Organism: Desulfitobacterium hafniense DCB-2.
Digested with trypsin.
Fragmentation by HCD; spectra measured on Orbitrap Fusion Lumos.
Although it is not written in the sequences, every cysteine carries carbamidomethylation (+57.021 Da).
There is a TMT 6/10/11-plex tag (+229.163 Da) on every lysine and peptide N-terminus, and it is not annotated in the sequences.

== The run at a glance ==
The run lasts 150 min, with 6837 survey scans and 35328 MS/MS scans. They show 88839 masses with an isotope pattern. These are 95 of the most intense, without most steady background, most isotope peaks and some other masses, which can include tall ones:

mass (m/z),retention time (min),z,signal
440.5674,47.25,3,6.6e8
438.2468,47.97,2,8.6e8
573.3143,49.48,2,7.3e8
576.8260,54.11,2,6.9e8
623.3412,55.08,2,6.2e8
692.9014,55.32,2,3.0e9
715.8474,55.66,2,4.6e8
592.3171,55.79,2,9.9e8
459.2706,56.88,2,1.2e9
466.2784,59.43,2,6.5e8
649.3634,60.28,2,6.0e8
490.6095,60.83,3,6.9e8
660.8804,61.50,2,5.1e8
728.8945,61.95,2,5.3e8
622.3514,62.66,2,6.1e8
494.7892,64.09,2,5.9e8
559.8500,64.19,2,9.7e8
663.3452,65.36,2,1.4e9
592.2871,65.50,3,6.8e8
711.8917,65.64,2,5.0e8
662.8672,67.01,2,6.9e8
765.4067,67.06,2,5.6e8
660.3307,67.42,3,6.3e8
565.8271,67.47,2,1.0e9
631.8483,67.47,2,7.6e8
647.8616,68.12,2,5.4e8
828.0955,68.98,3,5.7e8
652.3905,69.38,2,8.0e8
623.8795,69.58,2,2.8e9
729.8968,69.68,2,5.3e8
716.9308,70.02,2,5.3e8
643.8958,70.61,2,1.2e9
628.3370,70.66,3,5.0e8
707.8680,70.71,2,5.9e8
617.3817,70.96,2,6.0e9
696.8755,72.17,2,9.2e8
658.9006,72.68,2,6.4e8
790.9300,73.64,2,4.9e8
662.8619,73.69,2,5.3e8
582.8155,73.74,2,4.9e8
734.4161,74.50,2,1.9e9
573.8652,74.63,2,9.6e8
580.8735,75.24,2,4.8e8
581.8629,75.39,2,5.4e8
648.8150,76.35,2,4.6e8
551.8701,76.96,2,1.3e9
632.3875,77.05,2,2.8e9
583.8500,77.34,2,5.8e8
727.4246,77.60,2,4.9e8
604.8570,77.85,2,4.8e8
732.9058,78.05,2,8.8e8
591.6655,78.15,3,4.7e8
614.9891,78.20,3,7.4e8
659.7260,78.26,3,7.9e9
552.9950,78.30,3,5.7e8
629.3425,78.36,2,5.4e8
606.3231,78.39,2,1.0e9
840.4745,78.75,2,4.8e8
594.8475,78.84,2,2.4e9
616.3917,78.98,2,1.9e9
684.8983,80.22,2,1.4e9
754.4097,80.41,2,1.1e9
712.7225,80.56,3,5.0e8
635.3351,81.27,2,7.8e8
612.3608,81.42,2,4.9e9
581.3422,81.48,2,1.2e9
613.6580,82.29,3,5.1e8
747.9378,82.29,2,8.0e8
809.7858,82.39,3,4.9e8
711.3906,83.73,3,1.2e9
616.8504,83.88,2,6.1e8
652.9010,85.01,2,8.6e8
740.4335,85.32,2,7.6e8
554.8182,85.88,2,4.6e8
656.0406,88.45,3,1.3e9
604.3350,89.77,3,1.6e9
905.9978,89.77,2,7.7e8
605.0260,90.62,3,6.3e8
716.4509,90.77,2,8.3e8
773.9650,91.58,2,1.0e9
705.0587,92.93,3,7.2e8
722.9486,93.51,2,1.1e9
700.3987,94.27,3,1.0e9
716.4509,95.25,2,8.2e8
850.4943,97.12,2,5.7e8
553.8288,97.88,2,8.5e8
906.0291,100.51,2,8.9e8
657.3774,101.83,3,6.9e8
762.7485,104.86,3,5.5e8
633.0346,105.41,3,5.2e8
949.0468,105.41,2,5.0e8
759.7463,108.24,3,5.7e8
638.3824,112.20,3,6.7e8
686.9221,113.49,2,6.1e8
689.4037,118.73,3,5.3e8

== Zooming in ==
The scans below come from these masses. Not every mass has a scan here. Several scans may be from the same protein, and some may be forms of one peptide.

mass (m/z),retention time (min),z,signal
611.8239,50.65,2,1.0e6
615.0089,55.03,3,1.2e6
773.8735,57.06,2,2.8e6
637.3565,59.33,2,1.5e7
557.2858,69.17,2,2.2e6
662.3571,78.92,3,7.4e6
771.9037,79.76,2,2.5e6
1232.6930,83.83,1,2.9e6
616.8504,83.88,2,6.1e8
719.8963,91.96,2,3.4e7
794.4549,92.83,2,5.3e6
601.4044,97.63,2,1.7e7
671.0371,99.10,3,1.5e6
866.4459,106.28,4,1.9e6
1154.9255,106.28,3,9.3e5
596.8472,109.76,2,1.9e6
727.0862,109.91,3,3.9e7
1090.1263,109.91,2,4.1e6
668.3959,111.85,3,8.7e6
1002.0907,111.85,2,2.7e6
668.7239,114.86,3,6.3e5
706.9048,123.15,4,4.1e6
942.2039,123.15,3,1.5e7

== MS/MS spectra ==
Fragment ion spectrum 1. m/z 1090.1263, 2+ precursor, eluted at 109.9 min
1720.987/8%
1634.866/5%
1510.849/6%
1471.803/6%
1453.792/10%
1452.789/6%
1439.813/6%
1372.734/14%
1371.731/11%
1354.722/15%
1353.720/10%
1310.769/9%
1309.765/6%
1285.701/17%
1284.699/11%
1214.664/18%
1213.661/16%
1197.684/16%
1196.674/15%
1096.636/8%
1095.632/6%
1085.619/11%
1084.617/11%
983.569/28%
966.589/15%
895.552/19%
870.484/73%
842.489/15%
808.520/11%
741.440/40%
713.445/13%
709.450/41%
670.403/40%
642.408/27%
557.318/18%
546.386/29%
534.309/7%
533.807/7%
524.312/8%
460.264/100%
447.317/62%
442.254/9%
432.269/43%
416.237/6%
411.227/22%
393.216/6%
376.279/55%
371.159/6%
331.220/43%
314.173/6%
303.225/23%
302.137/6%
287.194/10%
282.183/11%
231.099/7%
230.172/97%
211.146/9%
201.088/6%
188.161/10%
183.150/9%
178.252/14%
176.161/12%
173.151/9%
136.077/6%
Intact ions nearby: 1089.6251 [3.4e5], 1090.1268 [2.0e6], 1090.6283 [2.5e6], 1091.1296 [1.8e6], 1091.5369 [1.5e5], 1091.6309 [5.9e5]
Ions assigned: 136.08 is immonium Y, 183.15 is internal PL-CO, 201.09 is internal AE, 211.15 is internal PL, 230.17 is intact tag, 231.10 is internal TE, 282.18 is internal PLA, 302.14 is internal TEA, 303.23 is a1, 314.17 is internal LAE, 331.22 is b1, 376.28 is y1, 411.23 is internal EPLA, 432.27 is a2, 442.25 is b2-H2O, 447.32 is y2, 460.26 is b2, 524.31 is internal PLAEI, 546.39 is y3, 557.32 is b3, 642.41 is a4, 670.40 is b4, 709.45 is y4, 713.45 is a5, 741.44 is b5, 808.52 is y5, 842.49 is a6, 870.48 is b6, 895.55 is y6, 966.59 is y7, 983.57 is b7, 1084.62 is b8, 1085.62 is b8 iso1, 1095.63 is y8, 1096.64 is y8 iso1, 1196.67 is y9, 1197.68 is y9 iso1, 1213.66 is b9, 1214.66 is b9 iso1, 1284.70 is b10, 1285.70 is b10 iso1, 1309.77 is y10, 1353.72 is b11-H2O, 1354.72 is b11-H2O iso1, 1371.73 is b11, 1372.73 is b11 iso1, 1452.79 is b12-H2O
First choice: TEPLAEITEASVYVAK [99%]
Protein: CO dehydrogenase/acetyl-CoA synthase delta subunit, TIM barrel (Dhaf_2796, B8FXA1)

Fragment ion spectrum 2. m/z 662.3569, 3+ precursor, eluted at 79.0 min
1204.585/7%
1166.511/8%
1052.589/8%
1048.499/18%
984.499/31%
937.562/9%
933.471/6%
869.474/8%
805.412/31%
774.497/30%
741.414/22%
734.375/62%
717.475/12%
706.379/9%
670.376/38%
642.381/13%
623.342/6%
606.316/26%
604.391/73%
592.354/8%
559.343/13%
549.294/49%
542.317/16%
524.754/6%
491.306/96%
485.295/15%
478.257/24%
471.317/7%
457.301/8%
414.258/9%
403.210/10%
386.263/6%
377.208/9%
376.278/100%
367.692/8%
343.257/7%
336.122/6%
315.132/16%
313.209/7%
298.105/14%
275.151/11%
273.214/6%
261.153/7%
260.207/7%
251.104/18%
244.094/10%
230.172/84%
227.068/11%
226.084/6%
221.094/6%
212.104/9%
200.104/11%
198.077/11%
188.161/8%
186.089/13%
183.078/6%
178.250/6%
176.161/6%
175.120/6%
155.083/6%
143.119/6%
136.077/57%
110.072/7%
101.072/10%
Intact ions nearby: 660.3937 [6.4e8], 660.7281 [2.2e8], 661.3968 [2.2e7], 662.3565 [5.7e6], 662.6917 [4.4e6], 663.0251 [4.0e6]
Ions assigned: 101.07 is immonium Q, 136.08 is immonium Y, 186.09 is internal GQ, 200.10 is internal QA, 221.09 is internal YG, 230.17 is intact tag, 244.09 is internal QD, 315.13 is internal AQD, 336.12 is internal DYG, 376.28 is y1, 377.21 is b1, 414.26 is b2-CH4SO, 478.26 is b2, 485.30 is b3-CH4SO, 491.31 is y2, 542.32 is b4-CH4SO, 549.29 is b3, 604.39 is y3, 606.32 is b4, 670.38 is b5-CH4SO, 706.38 is a5, 717.48 is y4, 734.38 is b5, 741.41 is b6-CH4SO, 774.50 is y5, 805.41 is b6, 869.47 is b7-CH4SO, 933.47 is b7, 937.56 is y6, 984.50 is b8-CH4SO, 1048.50 is b8, 1052.59 is y7, 1204.59 is b10-CH4SO
First choice: M[Oxidation]TAGQAQDYGLIDK [99%]
Protein: ATP-dependent Clp protease proteolytic subunit 1 (clpP1, Q250C6)

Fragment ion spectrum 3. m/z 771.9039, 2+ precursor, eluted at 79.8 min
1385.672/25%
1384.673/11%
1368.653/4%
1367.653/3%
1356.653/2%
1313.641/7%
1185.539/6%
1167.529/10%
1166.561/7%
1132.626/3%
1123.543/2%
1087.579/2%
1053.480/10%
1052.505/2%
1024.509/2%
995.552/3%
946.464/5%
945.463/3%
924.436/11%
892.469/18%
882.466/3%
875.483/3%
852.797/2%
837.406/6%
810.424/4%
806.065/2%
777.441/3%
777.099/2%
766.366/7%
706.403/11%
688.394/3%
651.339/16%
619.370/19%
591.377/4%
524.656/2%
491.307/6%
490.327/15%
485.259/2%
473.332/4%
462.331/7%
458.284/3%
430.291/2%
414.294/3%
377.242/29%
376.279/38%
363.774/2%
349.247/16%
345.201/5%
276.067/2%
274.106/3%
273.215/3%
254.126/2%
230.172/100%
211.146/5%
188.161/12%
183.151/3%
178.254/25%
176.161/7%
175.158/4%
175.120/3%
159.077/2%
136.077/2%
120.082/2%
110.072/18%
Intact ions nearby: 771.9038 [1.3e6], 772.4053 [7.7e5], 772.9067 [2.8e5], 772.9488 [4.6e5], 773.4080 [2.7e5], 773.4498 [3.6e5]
Ions assigned: 120.08 is immonium F, 159.08 is internal SA, 230.17 is intact tag, 274.11 is internal SAD, 276.07 is internal DC, 349.25 is a1, 376.28 is y1, 377.24 is b1, 462.33 is a2, 490.33 is b2, 491.31 is y2, 591.38 is a3, 619.37 is b3, 651.34 is y3, 688.39 is b4-H2O, 706.40 is b4, 766.37 is y4, 777.44 is b5, 837.41 is y5, 892.47 is b6, 924.44 is y6, 1024.51 is a7, 1052.51 is b7, 1053.48 is y7, 1166.56 is y8, 1167.53 is b8
First choice: FLESADCDK [99%]
Protein: ATP-dependent Clp protease proteolytic subunit 1 (clpP1, Q250C6)

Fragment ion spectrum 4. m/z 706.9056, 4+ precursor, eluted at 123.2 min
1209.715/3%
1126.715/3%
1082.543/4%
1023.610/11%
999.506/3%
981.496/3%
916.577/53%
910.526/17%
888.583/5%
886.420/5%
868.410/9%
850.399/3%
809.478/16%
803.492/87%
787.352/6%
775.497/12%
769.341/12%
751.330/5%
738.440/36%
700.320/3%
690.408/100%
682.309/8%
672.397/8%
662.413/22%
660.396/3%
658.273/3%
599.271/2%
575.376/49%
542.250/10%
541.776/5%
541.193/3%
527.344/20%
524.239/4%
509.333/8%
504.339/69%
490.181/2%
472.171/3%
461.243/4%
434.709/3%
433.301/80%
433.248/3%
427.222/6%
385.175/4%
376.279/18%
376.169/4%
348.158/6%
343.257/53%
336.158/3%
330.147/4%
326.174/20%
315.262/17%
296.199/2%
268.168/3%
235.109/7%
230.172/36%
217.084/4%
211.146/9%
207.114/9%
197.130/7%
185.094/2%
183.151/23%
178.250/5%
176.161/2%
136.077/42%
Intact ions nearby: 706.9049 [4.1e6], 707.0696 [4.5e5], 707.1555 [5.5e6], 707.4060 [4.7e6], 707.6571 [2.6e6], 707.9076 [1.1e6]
Ions assigned: 136.08 is immonium Y, 183.15 is internal LP-CO, 185.09 is internal PS, 207.11 is internal AY-CO, 211.15 is internal LP, 217.08 is internal DT, 230.17 is intact tag, 235.11 is internal AY, 315.26 is a1, 326.17 is internal PID, 330.15 is internal PSY-H2O, 336.16 is internal TAY, 343.26 is b1, 348.16 is internal PSY, 376.28 is y1, 427.22 is internal PIDT, 433.30 is y2, 461.24 is internal PSYI, 504.34 is y3, 509.33 is b3-H2O, 527.34 is b3, 542.25 is internal PIDTD, 575.38 is y4, 599.27 is internal PIDTDG, 662.41 is a4, 672.40 is b4-H2O, 690.41 is b4, 738.44 is y5, 775.50 is a5, 803.49 is b5, 809.48 is y6, 888.58 is a6, 910.53 is y7, 916.58 is b6, 1023.61 is y8, 1126.72 is b8, 1209.72 is y10
First choice: IPSYILPIDTDGTSVLTAYAAGK [99%]
Protein: CO dehydrogenase/acetyl-CoA synthase delta subunit, TIM barrel (Dhaf_2796, B8FXA1)

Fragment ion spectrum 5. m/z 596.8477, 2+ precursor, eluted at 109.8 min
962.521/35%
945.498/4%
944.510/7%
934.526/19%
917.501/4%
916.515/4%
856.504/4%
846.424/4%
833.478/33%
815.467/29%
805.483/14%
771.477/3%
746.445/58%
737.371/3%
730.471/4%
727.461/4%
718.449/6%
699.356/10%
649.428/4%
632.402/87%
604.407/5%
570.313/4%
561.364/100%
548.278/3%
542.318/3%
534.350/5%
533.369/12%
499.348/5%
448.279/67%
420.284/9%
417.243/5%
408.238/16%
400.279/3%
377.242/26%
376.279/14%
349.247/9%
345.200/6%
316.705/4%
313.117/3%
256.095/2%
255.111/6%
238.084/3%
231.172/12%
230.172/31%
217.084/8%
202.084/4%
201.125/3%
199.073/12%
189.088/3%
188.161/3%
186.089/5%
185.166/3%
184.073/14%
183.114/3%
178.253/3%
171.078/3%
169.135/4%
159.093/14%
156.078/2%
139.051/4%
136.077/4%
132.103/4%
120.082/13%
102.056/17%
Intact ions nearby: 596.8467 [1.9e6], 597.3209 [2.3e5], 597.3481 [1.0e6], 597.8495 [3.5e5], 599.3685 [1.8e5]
Ions assigned: 102.06 is immonium E, 120.08 is immonium F, 132.10 is y1, 184.07 is internal NS-H2O, 186.09 is internal AN, 189.09 is internal SE-CO, 199.07 is internal SE-H2O, 202.08 is internal NS, 217.08 is internal SE, 230.17 is intact tag, 231.17 is y2, 349.25 is a1, 377.24 is b1, 420.28 is a2, 448.28 is b2, 533.37 is a3, 561.36 is b3, 604.41 is a4, 632.40 is b4, 718.45 is a5, 746.45 is b5, 805.48 is a6, 815.47 is b6-H2O, 833.48 is b6, 934.53 is a7, 944.51 is b7-H2O, 945.50 is b7-NH3, 962.52 is b7
First choice: FALANSEVL [99%]
Protein: ATP-dependent Clp protease proteolytic subunit 1 (clpP1, Q250C6)

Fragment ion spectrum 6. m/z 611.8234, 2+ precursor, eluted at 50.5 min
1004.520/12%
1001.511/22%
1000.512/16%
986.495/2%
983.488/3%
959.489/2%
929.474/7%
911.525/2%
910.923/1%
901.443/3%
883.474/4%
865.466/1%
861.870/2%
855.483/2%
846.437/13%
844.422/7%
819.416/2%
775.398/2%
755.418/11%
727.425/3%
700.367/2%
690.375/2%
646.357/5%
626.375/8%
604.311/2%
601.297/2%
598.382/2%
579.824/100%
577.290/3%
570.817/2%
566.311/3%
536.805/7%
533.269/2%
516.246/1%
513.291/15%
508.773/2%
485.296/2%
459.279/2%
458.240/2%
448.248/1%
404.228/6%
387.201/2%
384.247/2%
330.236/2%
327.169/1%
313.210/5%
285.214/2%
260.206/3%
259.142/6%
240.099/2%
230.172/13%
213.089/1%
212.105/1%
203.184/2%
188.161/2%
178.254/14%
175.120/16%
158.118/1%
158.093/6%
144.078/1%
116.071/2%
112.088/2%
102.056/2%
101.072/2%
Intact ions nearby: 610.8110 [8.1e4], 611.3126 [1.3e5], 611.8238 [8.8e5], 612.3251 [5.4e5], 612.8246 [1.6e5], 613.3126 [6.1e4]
Ions assigned: 101.07 is immonium Q, 102.06 is immonium E, 112.09 is immonium R-NH3, 158.09 is y1-NH3, 175.12 is y1, 230.17 is intact tag, 259.14 is y2-NH3, 384.25 is b2-CH4SO, 387.20 is y3-NH3, 404.23 is y3, 448.25 is b2, 513.29 is b3-CH4SO, 516.25 is y4-NH3, 533.27 is y4, 577.29 is b3, 579.82 is precursor-CH4SO²⁺, 626.38 is b4-CH4SO, 646.36 is y5, 690.38 is b4, 755.42 is b5-CH4SO, 775.40 is y6, 819.42 is b5, 846.44 is y7, 883.47 is b6-CH4SO, 929.47 is b6-H2O
First choice: M[Oxidation]AEIEQTR [99%]
Protein: PEGA domain-containing protein (Dhaf_4294, B8FUM9)

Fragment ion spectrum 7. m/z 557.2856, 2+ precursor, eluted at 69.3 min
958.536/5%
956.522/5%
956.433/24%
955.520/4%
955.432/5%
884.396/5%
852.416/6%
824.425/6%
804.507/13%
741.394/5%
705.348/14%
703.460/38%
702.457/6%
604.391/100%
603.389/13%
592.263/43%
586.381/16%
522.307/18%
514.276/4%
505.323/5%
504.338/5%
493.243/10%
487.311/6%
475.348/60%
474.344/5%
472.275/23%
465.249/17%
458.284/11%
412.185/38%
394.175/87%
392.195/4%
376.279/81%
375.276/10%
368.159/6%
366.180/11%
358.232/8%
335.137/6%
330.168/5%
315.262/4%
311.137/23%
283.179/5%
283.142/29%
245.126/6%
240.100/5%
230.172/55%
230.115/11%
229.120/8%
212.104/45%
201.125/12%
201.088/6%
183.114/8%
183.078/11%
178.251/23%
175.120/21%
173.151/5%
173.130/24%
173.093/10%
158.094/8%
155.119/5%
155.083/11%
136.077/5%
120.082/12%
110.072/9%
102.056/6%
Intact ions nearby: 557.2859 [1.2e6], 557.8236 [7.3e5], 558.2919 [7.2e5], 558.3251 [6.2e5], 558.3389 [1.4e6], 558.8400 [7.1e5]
Ions assigned: 120.08 is immonium F, 158.09 is y1-NH3, 175.12 is y1, 230.17 is intact tag, 245.13 is y2-NH3, 392.20 is y3-NH3, 522.31 is y4, 592.26 is b3, 705.35 is b4, 824.43 is a5, 852.42 is b5
First choice: SCDIFSR [90%]
Protein: ATP-dependent Clp protease proteolytic subunit 1 (clpP1, Q250C6)

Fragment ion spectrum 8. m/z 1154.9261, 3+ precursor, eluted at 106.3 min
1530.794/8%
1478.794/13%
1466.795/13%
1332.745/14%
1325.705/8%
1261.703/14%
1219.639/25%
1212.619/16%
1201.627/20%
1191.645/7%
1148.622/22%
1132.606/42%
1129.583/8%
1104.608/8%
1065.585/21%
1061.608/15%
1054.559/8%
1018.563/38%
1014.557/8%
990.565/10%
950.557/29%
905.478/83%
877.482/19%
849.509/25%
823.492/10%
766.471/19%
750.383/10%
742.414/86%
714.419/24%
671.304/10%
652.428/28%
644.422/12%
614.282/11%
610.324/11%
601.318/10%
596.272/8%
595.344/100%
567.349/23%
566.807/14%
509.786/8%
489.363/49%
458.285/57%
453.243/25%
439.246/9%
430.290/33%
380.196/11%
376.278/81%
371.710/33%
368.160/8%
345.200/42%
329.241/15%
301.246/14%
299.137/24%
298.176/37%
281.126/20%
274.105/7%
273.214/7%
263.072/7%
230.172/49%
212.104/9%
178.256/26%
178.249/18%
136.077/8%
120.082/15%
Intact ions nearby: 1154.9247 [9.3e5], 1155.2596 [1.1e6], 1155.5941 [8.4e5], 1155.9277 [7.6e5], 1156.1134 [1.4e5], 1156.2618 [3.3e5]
Ions assigned: 120.08 is immonium F, 136.08 is immonium Y, 212.10 is internal PGG, 230.17 is intact tag, 263.07 is internal M[Oxidation]D, 274.11 is internal TDG, 281.13 is internal NSP-H2O, 298.18 is b3²⁺, 299.14 is internal NSP, 345.20 is b1, 371.71 is b4²⁺, 376.28 is y1, 430.29 is a2, 453.24 is b5²⁺, 458.29 is b2, 489.36 is y2, 509.79 is b6²⁺, 566.81 is b7²⁺, 567.35 is a3, 595.34 is b3, 601.32 is b8-H2O²⁺, 610.32 is b8²⁺, 652.43 is y3, 714.42 is a4, 742.41 is b4, 750.38 is b12-H2O²⁺, 766.47 is y4, 849.51 is y5-CH4SO, 877.48 is a5, 905.48 is b5, 950.56 is y6-CH4SO, 990.57 is a6, 1014.56 is y6, 1018.56 is b6, 1065.59 is y7-CH4SO, 1104.61 is a7, 1129.58 is y7, 1132.61 is b7, 1191.65 is a8, 1201.63 is b8-H2O, 1212.62 is y8-CH4SO, 1219.64 is b8, 1325.71 is y9-CH4SO
First choice: DIHFYINSPGGSVTDGLAIM[Oxidation]DTM[Oxidation]NYIK [99%]
Protein: ATP-dependent Clp protease proteolytic subunit 1 (clpP1, Q250C6)

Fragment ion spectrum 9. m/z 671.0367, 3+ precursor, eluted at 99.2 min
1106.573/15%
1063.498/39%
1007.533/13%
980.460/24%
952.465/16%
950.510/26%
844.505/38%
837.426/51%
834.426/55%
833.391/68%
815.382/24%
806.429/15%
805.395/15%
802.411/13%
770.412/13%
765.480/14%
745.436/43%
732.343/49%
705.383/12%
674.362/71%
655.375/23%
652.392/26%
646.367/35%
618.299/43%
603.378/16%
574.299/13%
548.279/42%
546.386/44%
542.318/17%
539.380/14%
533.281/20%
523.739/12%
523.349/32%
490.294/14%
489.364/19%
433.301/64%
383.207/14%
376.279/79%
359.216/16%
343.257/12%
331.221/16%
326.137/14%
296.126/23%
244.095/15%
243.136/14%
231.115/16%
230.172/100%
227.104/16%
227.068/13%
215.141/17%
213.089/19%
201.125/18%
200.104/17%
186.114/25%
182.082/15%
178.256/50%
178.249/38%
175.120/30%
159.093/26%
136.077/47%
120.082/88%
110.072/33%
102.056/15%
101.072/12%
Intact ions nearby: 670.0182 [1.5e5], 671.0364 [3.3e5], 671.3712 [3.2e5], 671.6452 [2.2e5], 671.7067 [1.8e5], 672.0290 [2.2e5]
Ions assigned: 102.06 is immonium E, 120.08 is immonium F, 136.08 is immonium Y, 230.17 is intact tag, 376.28 is y1, 523.35 is y2, 542.32 is b4, 652.39 is y3, 705.38 is b5, 765.48 is y4, 806.43 is a6, 834.43 is b6
First choice: GPASYEPDTVLEFK [95%]
Protein: RNA polymerase, sigma-24 subunit, ECF subfamily (Dhaf_1112, B8FZU8)

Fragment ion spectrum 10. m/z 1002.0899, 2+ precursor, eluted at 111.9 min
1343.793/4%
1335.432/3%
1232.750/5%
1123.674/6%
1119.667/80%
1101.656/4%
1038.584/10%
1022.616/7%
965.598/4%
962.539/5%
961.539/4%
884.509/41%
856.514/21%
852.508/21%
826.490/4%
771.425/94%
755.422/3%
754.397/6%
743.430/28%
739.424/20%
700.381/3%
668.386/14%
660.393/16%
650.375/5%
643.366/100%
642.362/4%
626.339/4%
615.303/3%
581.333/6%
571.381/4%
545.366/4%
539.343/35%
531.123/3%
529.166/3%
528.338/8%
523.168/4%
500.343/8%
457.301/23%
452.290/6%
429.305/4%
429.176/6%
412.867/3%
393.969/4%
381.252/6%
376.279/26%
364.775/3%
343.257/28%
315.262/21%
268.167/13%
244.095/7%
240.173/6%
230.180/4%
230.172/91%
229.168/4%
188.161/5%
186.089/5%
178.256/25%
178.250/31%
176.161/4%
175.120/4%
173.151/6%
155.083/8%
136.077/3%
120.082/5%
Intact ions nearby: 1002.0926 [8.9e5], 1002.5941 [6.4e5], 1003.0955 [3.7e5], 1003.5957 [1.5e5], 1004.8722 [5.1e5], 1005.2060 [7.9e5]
Ions assigned: 136.08 is immonium Y, 155.08 is internal PG, 186.09 is internal NA, 230.17 is intact tag, 244.10 is internal DQ, 268.17 is internal IPG, 315.26 is a1, 343.26 is b1, 376.28 is y1, 381.25 is internal IPGI, 429.18 is internal NADQ, 429.31 is a2, 452.29 is internal PGILA, 457.30 is b2, 500.34 is a3, 528.34 is b3, 539.34 is y2, 581.33 is internal PGILAE, 626.34 is b4-NH3, 643.37 is b4, 650.38 is y3-H2O, 668.39 is y3, 739.42 is y4, 743.43 is a5, 754.40 is b5-NH3, 771.43 is b5, 852.51 is y5, 856.51 is a6, 884.51 is b6, 965.60 is y6, 1022.62 is y7, 1038.58 is b8, 1101.66 is y8-H2O, 1119.67 is y8, 1232.75 is y9, 1343.79 is y10-NH3
First choice: LNADQIPGILAEYK [99%]
Protein: NADH dehydrogenase (Ubiquinone) 24 kDa subunit (Dhaf_1396, B8G2D4)

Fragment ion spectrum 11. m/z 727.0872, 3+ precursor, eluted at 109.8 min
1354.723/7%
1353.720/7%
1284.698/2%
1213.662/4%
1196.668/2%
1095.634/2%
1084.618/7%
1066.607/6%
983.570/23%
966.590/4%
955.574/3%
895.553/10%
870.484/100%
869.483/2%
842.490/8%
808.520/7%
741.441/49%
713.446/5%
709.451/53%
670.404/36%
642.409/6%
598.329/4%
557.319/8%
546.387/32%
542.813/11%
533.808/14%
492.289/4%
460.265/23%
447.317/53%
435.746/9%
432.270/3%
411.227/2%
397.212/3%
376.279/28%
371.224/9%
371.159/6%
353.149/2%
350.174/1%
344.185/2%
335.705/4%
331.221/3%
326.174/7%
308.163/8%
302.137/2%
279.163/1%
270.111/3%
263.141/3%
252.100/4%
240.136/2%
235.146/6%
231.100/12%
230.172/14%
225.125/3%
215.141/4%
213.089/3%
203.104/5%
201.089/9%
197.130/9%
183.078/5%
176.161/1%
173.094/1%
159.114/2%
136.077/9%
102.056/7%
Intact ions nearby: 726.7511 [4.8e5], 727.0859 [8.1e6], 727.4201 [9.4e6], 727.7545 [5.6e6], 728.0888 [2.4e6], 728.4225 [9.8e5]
The same neutral mass as scan 1, in a different charge state and at about the same time. The peaks in common include that scan's y1, y2, y3, y4, y5, y6, y7 and y8.
Ions assigned: 102.06 is immonium E, 136.08 is immonium Y, 173.09 is internal AE-CO, 183.08 is internal AE-H2O, 197.13 is internal IT-H2O, 201.09 is internal AE, 203.10 is internal TE-CO, 213.09 is internal TE-H2O, 215.14 is internal IT, 230.17 is intact tag, 231.10 is internal TE, 235.15 is internal VY-CO, 263.14 is internal VY, 302.14 is internal TEA, 326.17 is internal EIT-H2O, 331.22 is b1, 344.19 is internal EIT, 350.17 is internal SVY, 376.28 is y1, 411.23 is internal EPLA, 432.27 is a2, 447.32 is y2, 460.27 is b2, 546.39 is y3, 557.32 is b3, 642.41 is a4, 670.40 is b4, 709.45 is y4, 713.45 is a5, 741.44 is b5, 808.52 is y5, 842.49 is a6, 870.48 is b6, 895.55 is y6, 955.57 is a7, 966.59 is y7, 983.57 is b7, 1066.61 is b8-H2O, 1084.62 is b8, 1095.63 is y8, 1213.66 is b9, 1284.70 is b10, 1353.72 is b11-H2O, 1354.72 is b11-H2O iso1
First choice: TEPLAEITEASVYVAK [99%]
Protein: CO dehydrogenase/acetyl-CoA synthase delta subunit, TIM barrel (Dhaf_2796, B8FXA1)

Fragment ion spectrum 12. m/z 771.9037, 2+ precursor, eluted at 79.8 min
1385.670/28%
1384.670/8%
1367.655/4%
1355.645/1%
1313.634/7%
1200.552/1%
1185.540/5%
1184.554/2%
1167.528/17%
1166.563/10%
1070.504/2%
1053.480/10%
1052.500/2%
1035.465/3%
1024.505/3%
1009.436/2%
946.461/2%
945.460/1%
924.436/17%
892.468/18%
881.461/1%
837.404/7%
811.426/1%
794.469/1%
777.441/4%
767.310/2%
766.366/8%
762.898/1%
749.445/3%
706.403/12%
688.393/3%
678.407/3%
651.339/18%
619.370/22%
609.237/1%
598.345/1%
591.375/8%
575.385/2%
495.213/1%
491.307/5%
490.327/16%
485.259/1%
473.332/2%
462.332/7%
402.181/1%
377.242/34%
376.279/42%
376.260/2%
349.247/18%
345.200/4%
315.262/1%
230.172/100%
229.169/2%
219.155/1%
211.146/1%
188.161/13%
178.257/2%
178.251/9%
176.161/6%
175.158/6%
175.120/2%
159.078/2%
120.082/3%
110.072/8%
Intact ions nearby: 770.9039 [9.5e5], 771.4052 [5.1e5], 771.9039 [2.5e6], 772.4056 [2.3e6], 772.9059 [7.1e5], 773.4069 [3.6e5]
Same precursor as scan 3 and at about the same time. The peaks in common include that scan's y1, y2, y3, y4, y5, y6, y7 and y8.
Ions assigned: 120.08 is immonium F, 159.08 is internal SA, 230.17 is intact tag, 349.25 is a1, 376.28 is y1, 377.24 is b1, 462.33 is a2, 490.33 is b2, 491.31 is y2, 591.38 is a3, 619.37 is b3, 651.34 is y3, 678.41 is a4, 688.39 is b4-H2O, 706.40 is b4, 749.45 is a5, 762.90 is precursor-H2O²⁺, 766.37 is y4, 777.44 is b5, 837.40 is y5, 892.47 is b6, 924.44 is y6, 1024.51 is a7, 1035.47 is y7-H2O, 1052.50 is b7, 1053.48 is y7, 1166.56 is y8, 1167.53 is b8
First choice: FLESADCDK [99%]
Protein: ATP-dependent Clp protease proteolytic subunit 1 (clpP1, Q250C6)

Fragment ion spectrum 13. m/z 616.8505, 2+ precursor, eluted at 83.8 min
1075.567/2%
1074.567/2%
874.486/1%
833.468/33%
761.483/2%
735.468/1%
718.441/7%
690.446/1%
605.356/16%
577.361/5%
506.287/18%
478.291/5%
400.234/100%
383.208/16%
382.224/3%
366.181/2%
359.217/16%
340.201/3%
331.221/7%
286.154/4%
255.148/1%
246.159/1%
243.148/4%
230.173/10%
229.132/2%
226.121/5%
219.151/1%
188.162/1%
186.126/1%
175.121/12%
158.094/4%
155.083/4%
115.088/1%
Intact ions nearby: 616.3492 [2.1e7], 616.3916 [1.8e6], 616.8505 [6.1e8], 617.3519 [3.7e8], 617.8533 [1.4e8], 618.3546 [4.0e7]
Ions assigned: 155.08 is internal PG, 158.09 is y1-NH3, 175.12 is y1, 226.12 is internal PGA, 229.13 is y2-NH3, 230.17 is intact tag, 246.16 is y2, 286.15 is y3-NH3, 331.22 is a1, 359.22 is b1, 382.22 is y4-H2O, 383.21 is y4-NH3, 400.23 is y4, 478.29 is a2, 506.29 is b2, 577.36 is a3, 605.36 is b3, 690.45 is a4, 718.44 is b4, 833.47 is b5, 874.49 is y8
First choice: EFVLDPGAR [99%]
Protein: CO dehydrogenase/acetyl-CoA synthase delta subunit, TIM barrel (Dhaf_2796, B8FXA1)

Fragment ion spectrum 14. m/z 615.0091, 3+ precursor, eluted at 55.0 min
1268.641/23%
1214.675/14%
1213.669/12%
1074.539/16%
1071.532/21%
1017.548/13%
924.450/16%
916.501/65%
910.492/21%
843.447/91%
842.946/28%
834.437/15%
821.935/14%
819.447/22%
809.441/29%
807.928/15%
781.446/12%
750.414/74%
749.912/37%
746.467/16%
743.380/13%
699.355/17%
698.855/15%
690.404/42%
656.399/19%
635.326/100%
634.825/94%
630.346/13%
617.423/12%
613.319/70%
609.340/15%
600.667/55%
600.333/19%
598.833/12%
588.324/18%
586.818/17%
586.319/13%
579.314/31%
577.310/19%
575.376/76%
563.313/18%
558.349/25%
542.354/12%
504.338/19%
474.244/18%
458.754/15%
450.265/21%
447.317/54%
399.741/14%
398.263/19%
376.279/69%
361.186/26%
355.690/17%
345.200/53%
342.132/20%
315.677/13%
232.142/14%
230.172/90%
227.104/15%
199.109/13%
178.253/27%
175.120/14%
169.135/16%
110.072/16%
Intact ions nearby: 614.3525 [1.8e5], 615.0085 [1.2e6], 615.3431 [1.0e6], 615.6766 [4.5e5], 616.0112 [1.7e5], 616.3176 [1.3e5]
Ions assigned: 199.11 is internal TP, 227.10 is internal PE, 230.17 is intact tag, 315.68 is b3²⁺, 342.13 is internal PED, 345.20 is b1, 355.69 is b4-NH3²⁺, 376.28 is y1, 447.32 is y2, 458.75 is y6²⁺, 474.24 is b2, 558.35 is y3-NH3, 575.38 is y3, 577.31 is b8²⁺, 598.83 is y9-NH3²⁺, 613.32 is b3-NH3, 630.35 is b3, 634.83 is b9²⁺, 635.33 is b9²⁺ iso1, 690.40 is y4, 698.86 is b10²⁺, 699.36 is b10²⁺ iso1, 749.91 is y11²⁺, 809.44 is b5-NH3, 819.45 is y5, 910.49 is b6-NH3, 916.50 is y6, 1017.55 is y7, 1213.67 is y9, 1214.68 is y9 iso1, 1268.64 is b9
First choice: DERPVTPEDQAK [99%]
Protein: DNA polymerase IV (dinB, B8G1R4)

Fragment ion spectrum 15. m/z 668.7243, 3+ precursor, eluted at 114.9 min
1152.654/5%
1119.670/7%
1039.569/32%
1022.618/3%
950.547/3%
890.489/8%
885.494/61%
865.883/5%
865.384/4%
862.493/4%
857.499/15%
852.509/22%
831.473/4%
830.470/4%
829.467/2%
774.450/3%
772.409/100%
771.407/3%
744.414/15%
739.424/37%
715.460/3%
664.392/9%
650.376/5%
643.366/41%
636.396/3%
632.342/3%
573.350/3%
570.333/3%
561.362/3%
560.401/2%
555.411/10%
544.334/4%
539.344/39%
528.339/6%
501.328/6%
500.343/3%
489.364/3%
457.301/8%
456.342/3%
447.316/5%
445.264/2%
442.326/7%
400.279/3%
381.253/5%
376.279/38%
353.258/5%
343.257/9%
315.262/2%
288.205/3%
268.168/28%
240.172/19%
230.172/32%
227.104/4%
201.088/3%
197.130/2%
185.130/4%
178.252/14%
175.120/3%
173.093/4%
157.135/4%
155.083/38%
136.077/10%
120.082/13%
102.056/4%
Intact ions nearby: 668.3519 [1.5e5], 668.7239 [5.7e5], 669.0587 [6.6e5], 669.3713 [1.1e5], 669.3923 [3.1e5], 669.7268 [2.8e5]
Relative to scan 10, this peptide measures about 0.99 Da heavier. Recurring here: that scan's b3, b4, y1, y2, y4, y5, y7 and y8. Shifted by that mass: that scan's b5 to 772.41, b6 to 885.49, b8 to 1039.57.
Ions assigned: 102.06 is immonium E, 136.08 is immonium Y, 155.08 is internal PG, 157.14 is internal LA-CO, 173.09 is internal AE-CO, 185.13 is internal LA, 201.09 is internal AE, 230.17 is intact tag, 268.17 is internal IPG, 315.26 is a1, 343.26 is b1, 376.28 is y1, 381.25 is internal IPGI, 457.30 is b2, 500.34 is a3, 528.34 is b3, 539.34 is y2, 643.37 is b4, 650.38 is y3-H2O, 739.42 is y4, 744.41 is a5, 772.41 is b5, 852.51 is y5, 857.50 is a6, 885.49 is b6, 1022.62 is y7, 1039.57 is b8, 1119.67 is y8, 1152.65 is b9
First choice: LNADQ[Deamidated]IPGILAEYK [99%]
Protein: NADH dehydrogenase (Ubiquinone) 24 kDa subunit (Dhaf_1396, B8G2D4)

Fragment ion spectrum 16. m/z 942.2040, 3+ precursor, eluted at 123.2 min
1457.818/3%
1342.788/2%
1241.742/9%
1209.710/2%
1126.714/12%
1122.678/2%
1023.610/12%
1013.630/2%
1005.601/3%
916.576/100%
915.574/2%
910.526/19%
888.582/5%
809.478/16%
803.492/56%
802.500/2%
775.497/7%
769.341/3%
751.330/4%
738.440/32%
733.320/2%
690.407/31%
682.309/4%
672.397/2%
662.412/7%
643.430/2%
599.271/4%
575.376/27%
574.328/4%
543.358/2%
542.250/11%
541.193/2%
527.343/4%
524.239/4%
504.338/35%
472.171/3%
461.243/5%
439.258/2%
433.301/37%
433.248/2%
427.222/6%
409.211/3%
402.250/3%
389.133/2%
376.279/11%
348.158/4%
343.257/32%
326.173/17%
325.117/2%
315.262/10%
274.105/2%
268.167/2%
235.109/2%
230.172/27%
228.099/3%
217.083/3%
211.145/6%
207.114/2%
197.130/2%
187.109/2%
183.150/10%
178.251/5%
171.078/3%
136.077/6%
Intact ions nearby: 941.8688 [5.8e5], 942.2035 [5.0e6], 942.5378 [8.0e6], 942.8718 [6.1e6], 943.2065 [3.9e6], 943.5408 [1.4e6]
Same neutral mass as scan 4, in a different charge state and at about the same time. Shared peaks include that scan's y2, y3, y4, y5, y6, y7, y8 and y10.
Ions assigned: 136.08 is immonium Y, 183.15 is internal LP-CO, 187.11 is internal SV, 207.11 is internal AY-CO, 211.15 is internal LP, 217.08 is internal DT, 230.17 is intact tag, 235.11 is internal AY, 274.11 is internal TDG, 315.26 is a1, 326.17 is internal PID, 343.26 is b1, 348.16 is internal PSY, 376.28 is y1, 389.13 is internal DTDG, 427.22 is internal PIDT, 433.30 is y2, 439.26 is internal LPID, 461.24 is internal PSYI, 504.34 is y3, 527.34 is b3, 542.25 is internal PIDTD, 574.33 is internal PSYIL, 575.38 is y4, 599.27 is internal PIDTDG, 662.41 is a4, 672.40 is b4-H2O, 690.41 is b4, 738.44 is y5, 775.50 is a5, 803.49 is b5, 809.48 is y6, 888.58 is a6, 910.53 is y7, 916.58 is b6, 1005.60 is y8-H2O, 1013.63 is b7, 1023.61 is y8, 1122.68 is y9, 1126.71 is b8, 1209.71 is y10, 1241.74 is b9, 1342.79 is b10, 1457.82 is b11
First choice: IPSYILPIDTDGTSVLTAYAAGK [99%]
Protein: CO dehydrogenase/acetyl-CoA synthase delta subunit, TIM barrel (Dhaf_2796, B8FXA1)

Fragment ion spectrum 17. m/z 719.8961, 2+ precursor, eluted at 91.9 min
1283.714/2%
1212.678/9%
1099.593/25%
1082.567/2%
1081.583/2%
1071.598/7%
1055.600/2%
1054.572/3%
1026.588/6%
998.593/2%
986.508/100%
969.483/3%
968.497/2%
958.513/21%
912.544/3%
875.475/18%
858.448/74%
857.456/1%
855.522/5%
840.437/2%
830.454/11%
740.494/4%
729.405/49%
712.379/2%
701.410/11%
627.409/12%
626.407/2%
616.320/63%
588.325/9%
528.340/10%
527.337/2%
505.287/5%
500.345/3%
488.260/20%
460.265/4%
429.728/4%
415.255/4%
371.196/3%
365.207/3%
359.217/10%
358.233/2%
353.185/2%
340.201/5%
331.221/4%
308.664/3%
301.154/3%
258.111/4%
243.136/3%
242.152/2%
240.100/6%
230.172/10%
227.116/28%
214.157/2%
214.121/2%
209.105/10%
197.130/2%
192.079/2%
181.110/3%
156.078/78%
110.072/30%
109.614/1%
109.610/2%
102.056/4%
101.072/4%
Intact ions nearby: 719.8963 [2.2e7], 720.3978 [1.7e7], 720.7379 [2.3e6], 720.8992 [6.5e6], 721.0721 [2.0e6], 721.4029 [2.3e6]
Ions assigned: 101.07 is immonium Q, 102.06 is immonium E, 110.07 is immonium H, 156.08 is y1, 209.11 is y2-H2O, 214.16 is internal QL-CO, 227.12 is y2, 230.17 is intact tag, 240.10 is internal EQ-H2O, 242.15 is internal QL, 243.14 is internal LE, 258.11 is internal EQ, 331.22 is a1, 340.20 is y3, 353.19 is internal EQL-H2O, 359.22 is b1, 371.20 is internal EQL, 460.27 is a2, 488.26 is b2, 588.33 is a3, 616.32 is b3, 701.41 is a4, 712.38 is b4-NH3, 729.41 is b4, 830.45 is a5, 840.44 is b5-H2O, 858.45 is b5, 958.51 is a6, 968.50 is b6-H2O, 969.48 is b6-NH3, 986.51 is b6, 1071.60 is a7, 1081.58 is b7-H2O, 1082.57 is b7-NH3, 1099.59 is b7, 1212.68 is b8, 1283.71 is b9
First choice: EEQLEQILAH [99%]
Protein: NADH dehydrogenase (Ubiquinone) 24 kDa subunit (Dhaf_1396, B8G2D4)

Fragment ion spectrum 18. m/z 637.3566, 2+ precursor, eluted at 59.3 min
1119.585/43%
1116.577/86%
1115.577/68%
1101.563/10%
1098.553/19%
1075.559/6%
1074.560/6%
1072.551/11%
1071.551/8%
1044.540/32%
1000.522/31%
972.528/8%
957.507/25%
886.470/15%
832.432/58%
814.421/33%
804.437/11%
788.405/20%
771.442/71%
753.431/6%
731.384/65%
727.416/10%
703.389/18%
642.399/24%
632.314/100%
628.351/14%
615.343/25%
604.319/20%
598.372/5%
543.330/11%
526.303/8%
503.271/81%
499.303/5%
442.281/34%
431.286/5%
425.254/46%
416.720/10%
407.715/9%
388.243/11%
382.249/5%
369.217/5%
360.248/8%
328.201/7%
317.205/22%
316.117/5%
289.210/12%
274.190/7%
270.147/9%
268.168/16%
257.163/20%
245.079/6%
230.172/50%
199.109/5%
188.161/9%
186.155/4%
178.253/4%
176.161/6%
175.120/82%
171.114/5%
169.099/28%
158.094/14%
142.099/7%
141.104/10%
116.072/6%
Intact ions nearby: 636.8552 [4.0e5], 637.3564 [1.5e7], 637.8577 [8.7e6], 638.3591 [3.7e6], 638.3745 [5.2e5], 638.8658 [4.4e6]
Ions assigned: 141.10 is internal PA-CO, 158.09 is y1-NH3, 169.10 is internal PA, 171.11 is internal AV, 175.12 is y1, 199.11 is internal TP, 230.17 is intact tag, 245.08 is internal DE, 257.16 is y2-NH3, 268.17 is internal PAV, 270.15 is internal TPA, 274.19 is y2, 289.21 is a1, 316.12 is internal ADE, 317.21 is b1, 328.20 is y3-NH3, 360.25 is a2, 369.22 is internal VTPA, 388.24 is b2, 425.25 is y4-NH3, 442.28 is y4, 503.27 is b3, 526.30 is y5-NH3, 543.33 is y5, 604.32 is a4, 628.35 is precursor-H2O²⁺, 632.31 is b4, 642.40 is y6, 703.39 is a5, 731.38 is b5, 753.43 is y7-H2O, 771.44 is y7, 804.44 is a6, 814.42 is b6-H2O, 832.43 is b6, 886.47 is y8, 957.51 is y9, 972.53 is a8, 1000.52 is b8
First choice: SADEVTPAVR [99%]
Protein: PEGA domain-containing protein (Dhaf_4294, B8FUM9)

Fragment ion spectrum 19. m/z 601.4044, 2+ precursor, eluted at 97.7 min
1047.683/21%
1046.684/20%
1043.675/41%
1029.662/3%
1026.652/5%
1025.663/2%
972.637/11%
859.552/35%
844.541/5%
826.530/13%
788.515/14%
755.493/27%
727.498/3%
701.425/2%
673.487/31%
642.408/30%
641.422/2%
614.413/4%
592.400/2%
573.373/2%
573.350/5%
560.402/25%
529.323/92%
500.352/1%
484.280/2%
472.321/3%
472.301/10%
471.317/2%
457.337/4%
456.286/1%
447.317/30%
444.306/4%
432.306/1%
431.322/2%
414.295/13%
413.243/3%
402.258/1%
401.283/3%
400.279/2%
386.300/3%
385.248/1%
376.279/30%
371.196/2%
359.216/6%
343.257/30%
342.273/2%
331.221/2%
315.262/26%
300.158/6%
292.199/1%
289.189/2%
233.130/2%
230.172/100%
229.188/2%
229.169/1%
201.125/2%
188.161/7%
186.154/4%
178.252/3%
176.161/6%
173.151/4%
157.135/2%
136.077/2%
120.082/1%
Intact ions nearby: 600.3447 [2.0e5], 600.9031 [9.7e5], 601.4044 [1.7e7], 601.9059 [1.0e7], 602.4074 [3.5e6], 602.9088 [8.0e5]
Ions assigned: 230.17 is intact tag, 300.16 is internal ADI, 315.26 is a1, 343.26 is b1, 376.28 is y1, 386.30 is a2, 413.24 is internal ADIL, 414.30 is b2, 447.32 is y2, 529.32 is b3, 560.40 is y3, 592.40 is precursor-H2O²⁺, 614.41 is a4, 642.41 is b4, 673.49 is y4, 727.50 is a5, 755.49 is b5, 788.52 is y5, 826.53 is b6, 859.55 is y6
First choice: IADILAK [98%]
Protein: CO dehydrogenase/acetyl-CoA synthase delta subunit, TIM barrel (Dhaf_2796, B8FXA1)

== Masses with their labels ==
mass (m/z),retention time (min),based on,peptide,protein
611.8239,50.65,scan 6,M[Oxidation]AEIEQTR,PEGA domain-containing protein (B8FUM9)
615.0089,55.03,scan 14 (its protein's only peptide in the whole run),DERPVTPEDQAK,dinB (rests on one peptide)
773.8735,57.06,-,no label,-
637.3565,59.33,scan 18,SADEVTPAVR,PEGA domain-containing protein (B8FUM9)
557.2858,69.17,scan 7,SCDIFSR,clpP1
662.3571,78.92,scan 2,M[Oxidation]TAGQAQDYGLIDK,clpP1
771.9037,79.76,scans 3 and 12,FLESADCDK,clpP1
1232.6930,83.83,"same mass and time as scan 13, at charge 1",EFVLDPGAR,"CO dehydrogenase/acetyl-CoA synthase delta subunit, TIM barrel (B8FXA1)"
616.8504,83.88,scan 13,EFVLDPGAR,"CO dehydrogenase/acetyl-CoA synthase delta subunit, TIM barrel (B8FXA1)"
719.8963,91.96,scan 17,EEQLEQILAH,NADH dehydrogenase (Ubiquinone) 24 kDa subunit (B8G2D4)
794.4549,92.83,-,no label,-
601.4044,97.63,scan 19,IADILAK,"CO dehydrogenase/acetyl-CoA synthase delta subunit, TIM barrel (B8FXA1)"
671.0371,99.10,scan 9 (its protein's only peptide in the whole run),GPASYEPDTVLEFK,"RNA polymerase, sigma-24 subunit, ECF subfamily (B8FZU8) (rests on one peptide)"
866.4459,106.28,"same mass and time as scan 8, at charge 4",DIHFYINSPGGSVTDGLAIM[Oxidation]DTM[Oxidation]NYIK,clpP1
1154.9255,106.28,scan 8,DIHFYINSPGGSVTDGLAIM[Oxidation]DTM[Oxidation]NYIK,clpP1
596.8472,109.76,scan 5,FALANSEVL,clpP1
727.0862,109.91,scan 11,TEPLAEITEASVYVAK,"CO dehydrogenase/acetyl-CoA synthase delta subunit, TIM barrel (B8FXA1)"
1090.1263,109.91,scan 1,TEPLAEITEASVYVAK,"CO dehydrogenase/acetyl-CoA synthase delta subunit, TIM barrel (B8FXA1)"
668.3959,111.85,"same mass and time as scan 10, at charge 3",LNADQIPGILAEYK,NADH dehydrogenase (Ubiquinone) 24 kDa subunit (B8G2D4)
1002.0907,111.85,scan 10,LNADQIPGILAEYK,NADH dehydrogenase (Ubiquinone) 24 kDa subunit (B8G2D4)
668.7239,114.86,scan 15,LNADQ[Deamidated]IPGILAEYK,NADH dehydrogenase (Ubiquinone) 24 kDa subunit (B8G2D4)
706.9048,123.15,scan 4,IPSYILPIDTDGTSVLTAYAAGK,"CO dehydrogenase/acetyl-CoA synthase delta subunit, TIM barrel (B8FXA1)"
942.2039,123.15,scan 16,IPSYILPIDTDGTSVLTAYAAGK,"CO dehydrogenase/acetyl-CoA synthase delta subunit, TIM barrel (B8FXA1)"

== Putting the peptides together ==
- Scans 1, 4, 11, 13, 16 and 19: 4 peptides of CO dehydrogenase/acetyl-CoA synthase delta subunit, TIM barrel (Dhaf_2796, B8FXA1). These scans cover residues 225-233, 268-283, 356-378 and 384-390 of its 440 residues.
- Scans 2, 3, 5, 7, 8 and 12: 5 peptides of ATP-dependent Clp protease proteolytic subunit 1 (clpP1, Q250C6). These scans cover residues 18-24, 51-86, 114-122 and 178-191 of its 193 residues.
- Scans 6 and 18: 2 peptides of PEGA domain-containing protein (Dhaf_4294, B8FUM9). These scans cover residues 207-214 and 260-269 of its 376 residues.
- Scans 10, 15 and 17: 2 peptides of NADH dehydrogenase (Ubiquinone) 24 kDa subunit (Dhaf_1396, B8G2D4). These scans cover residues 13-22 and 147-160 of its 160 residues.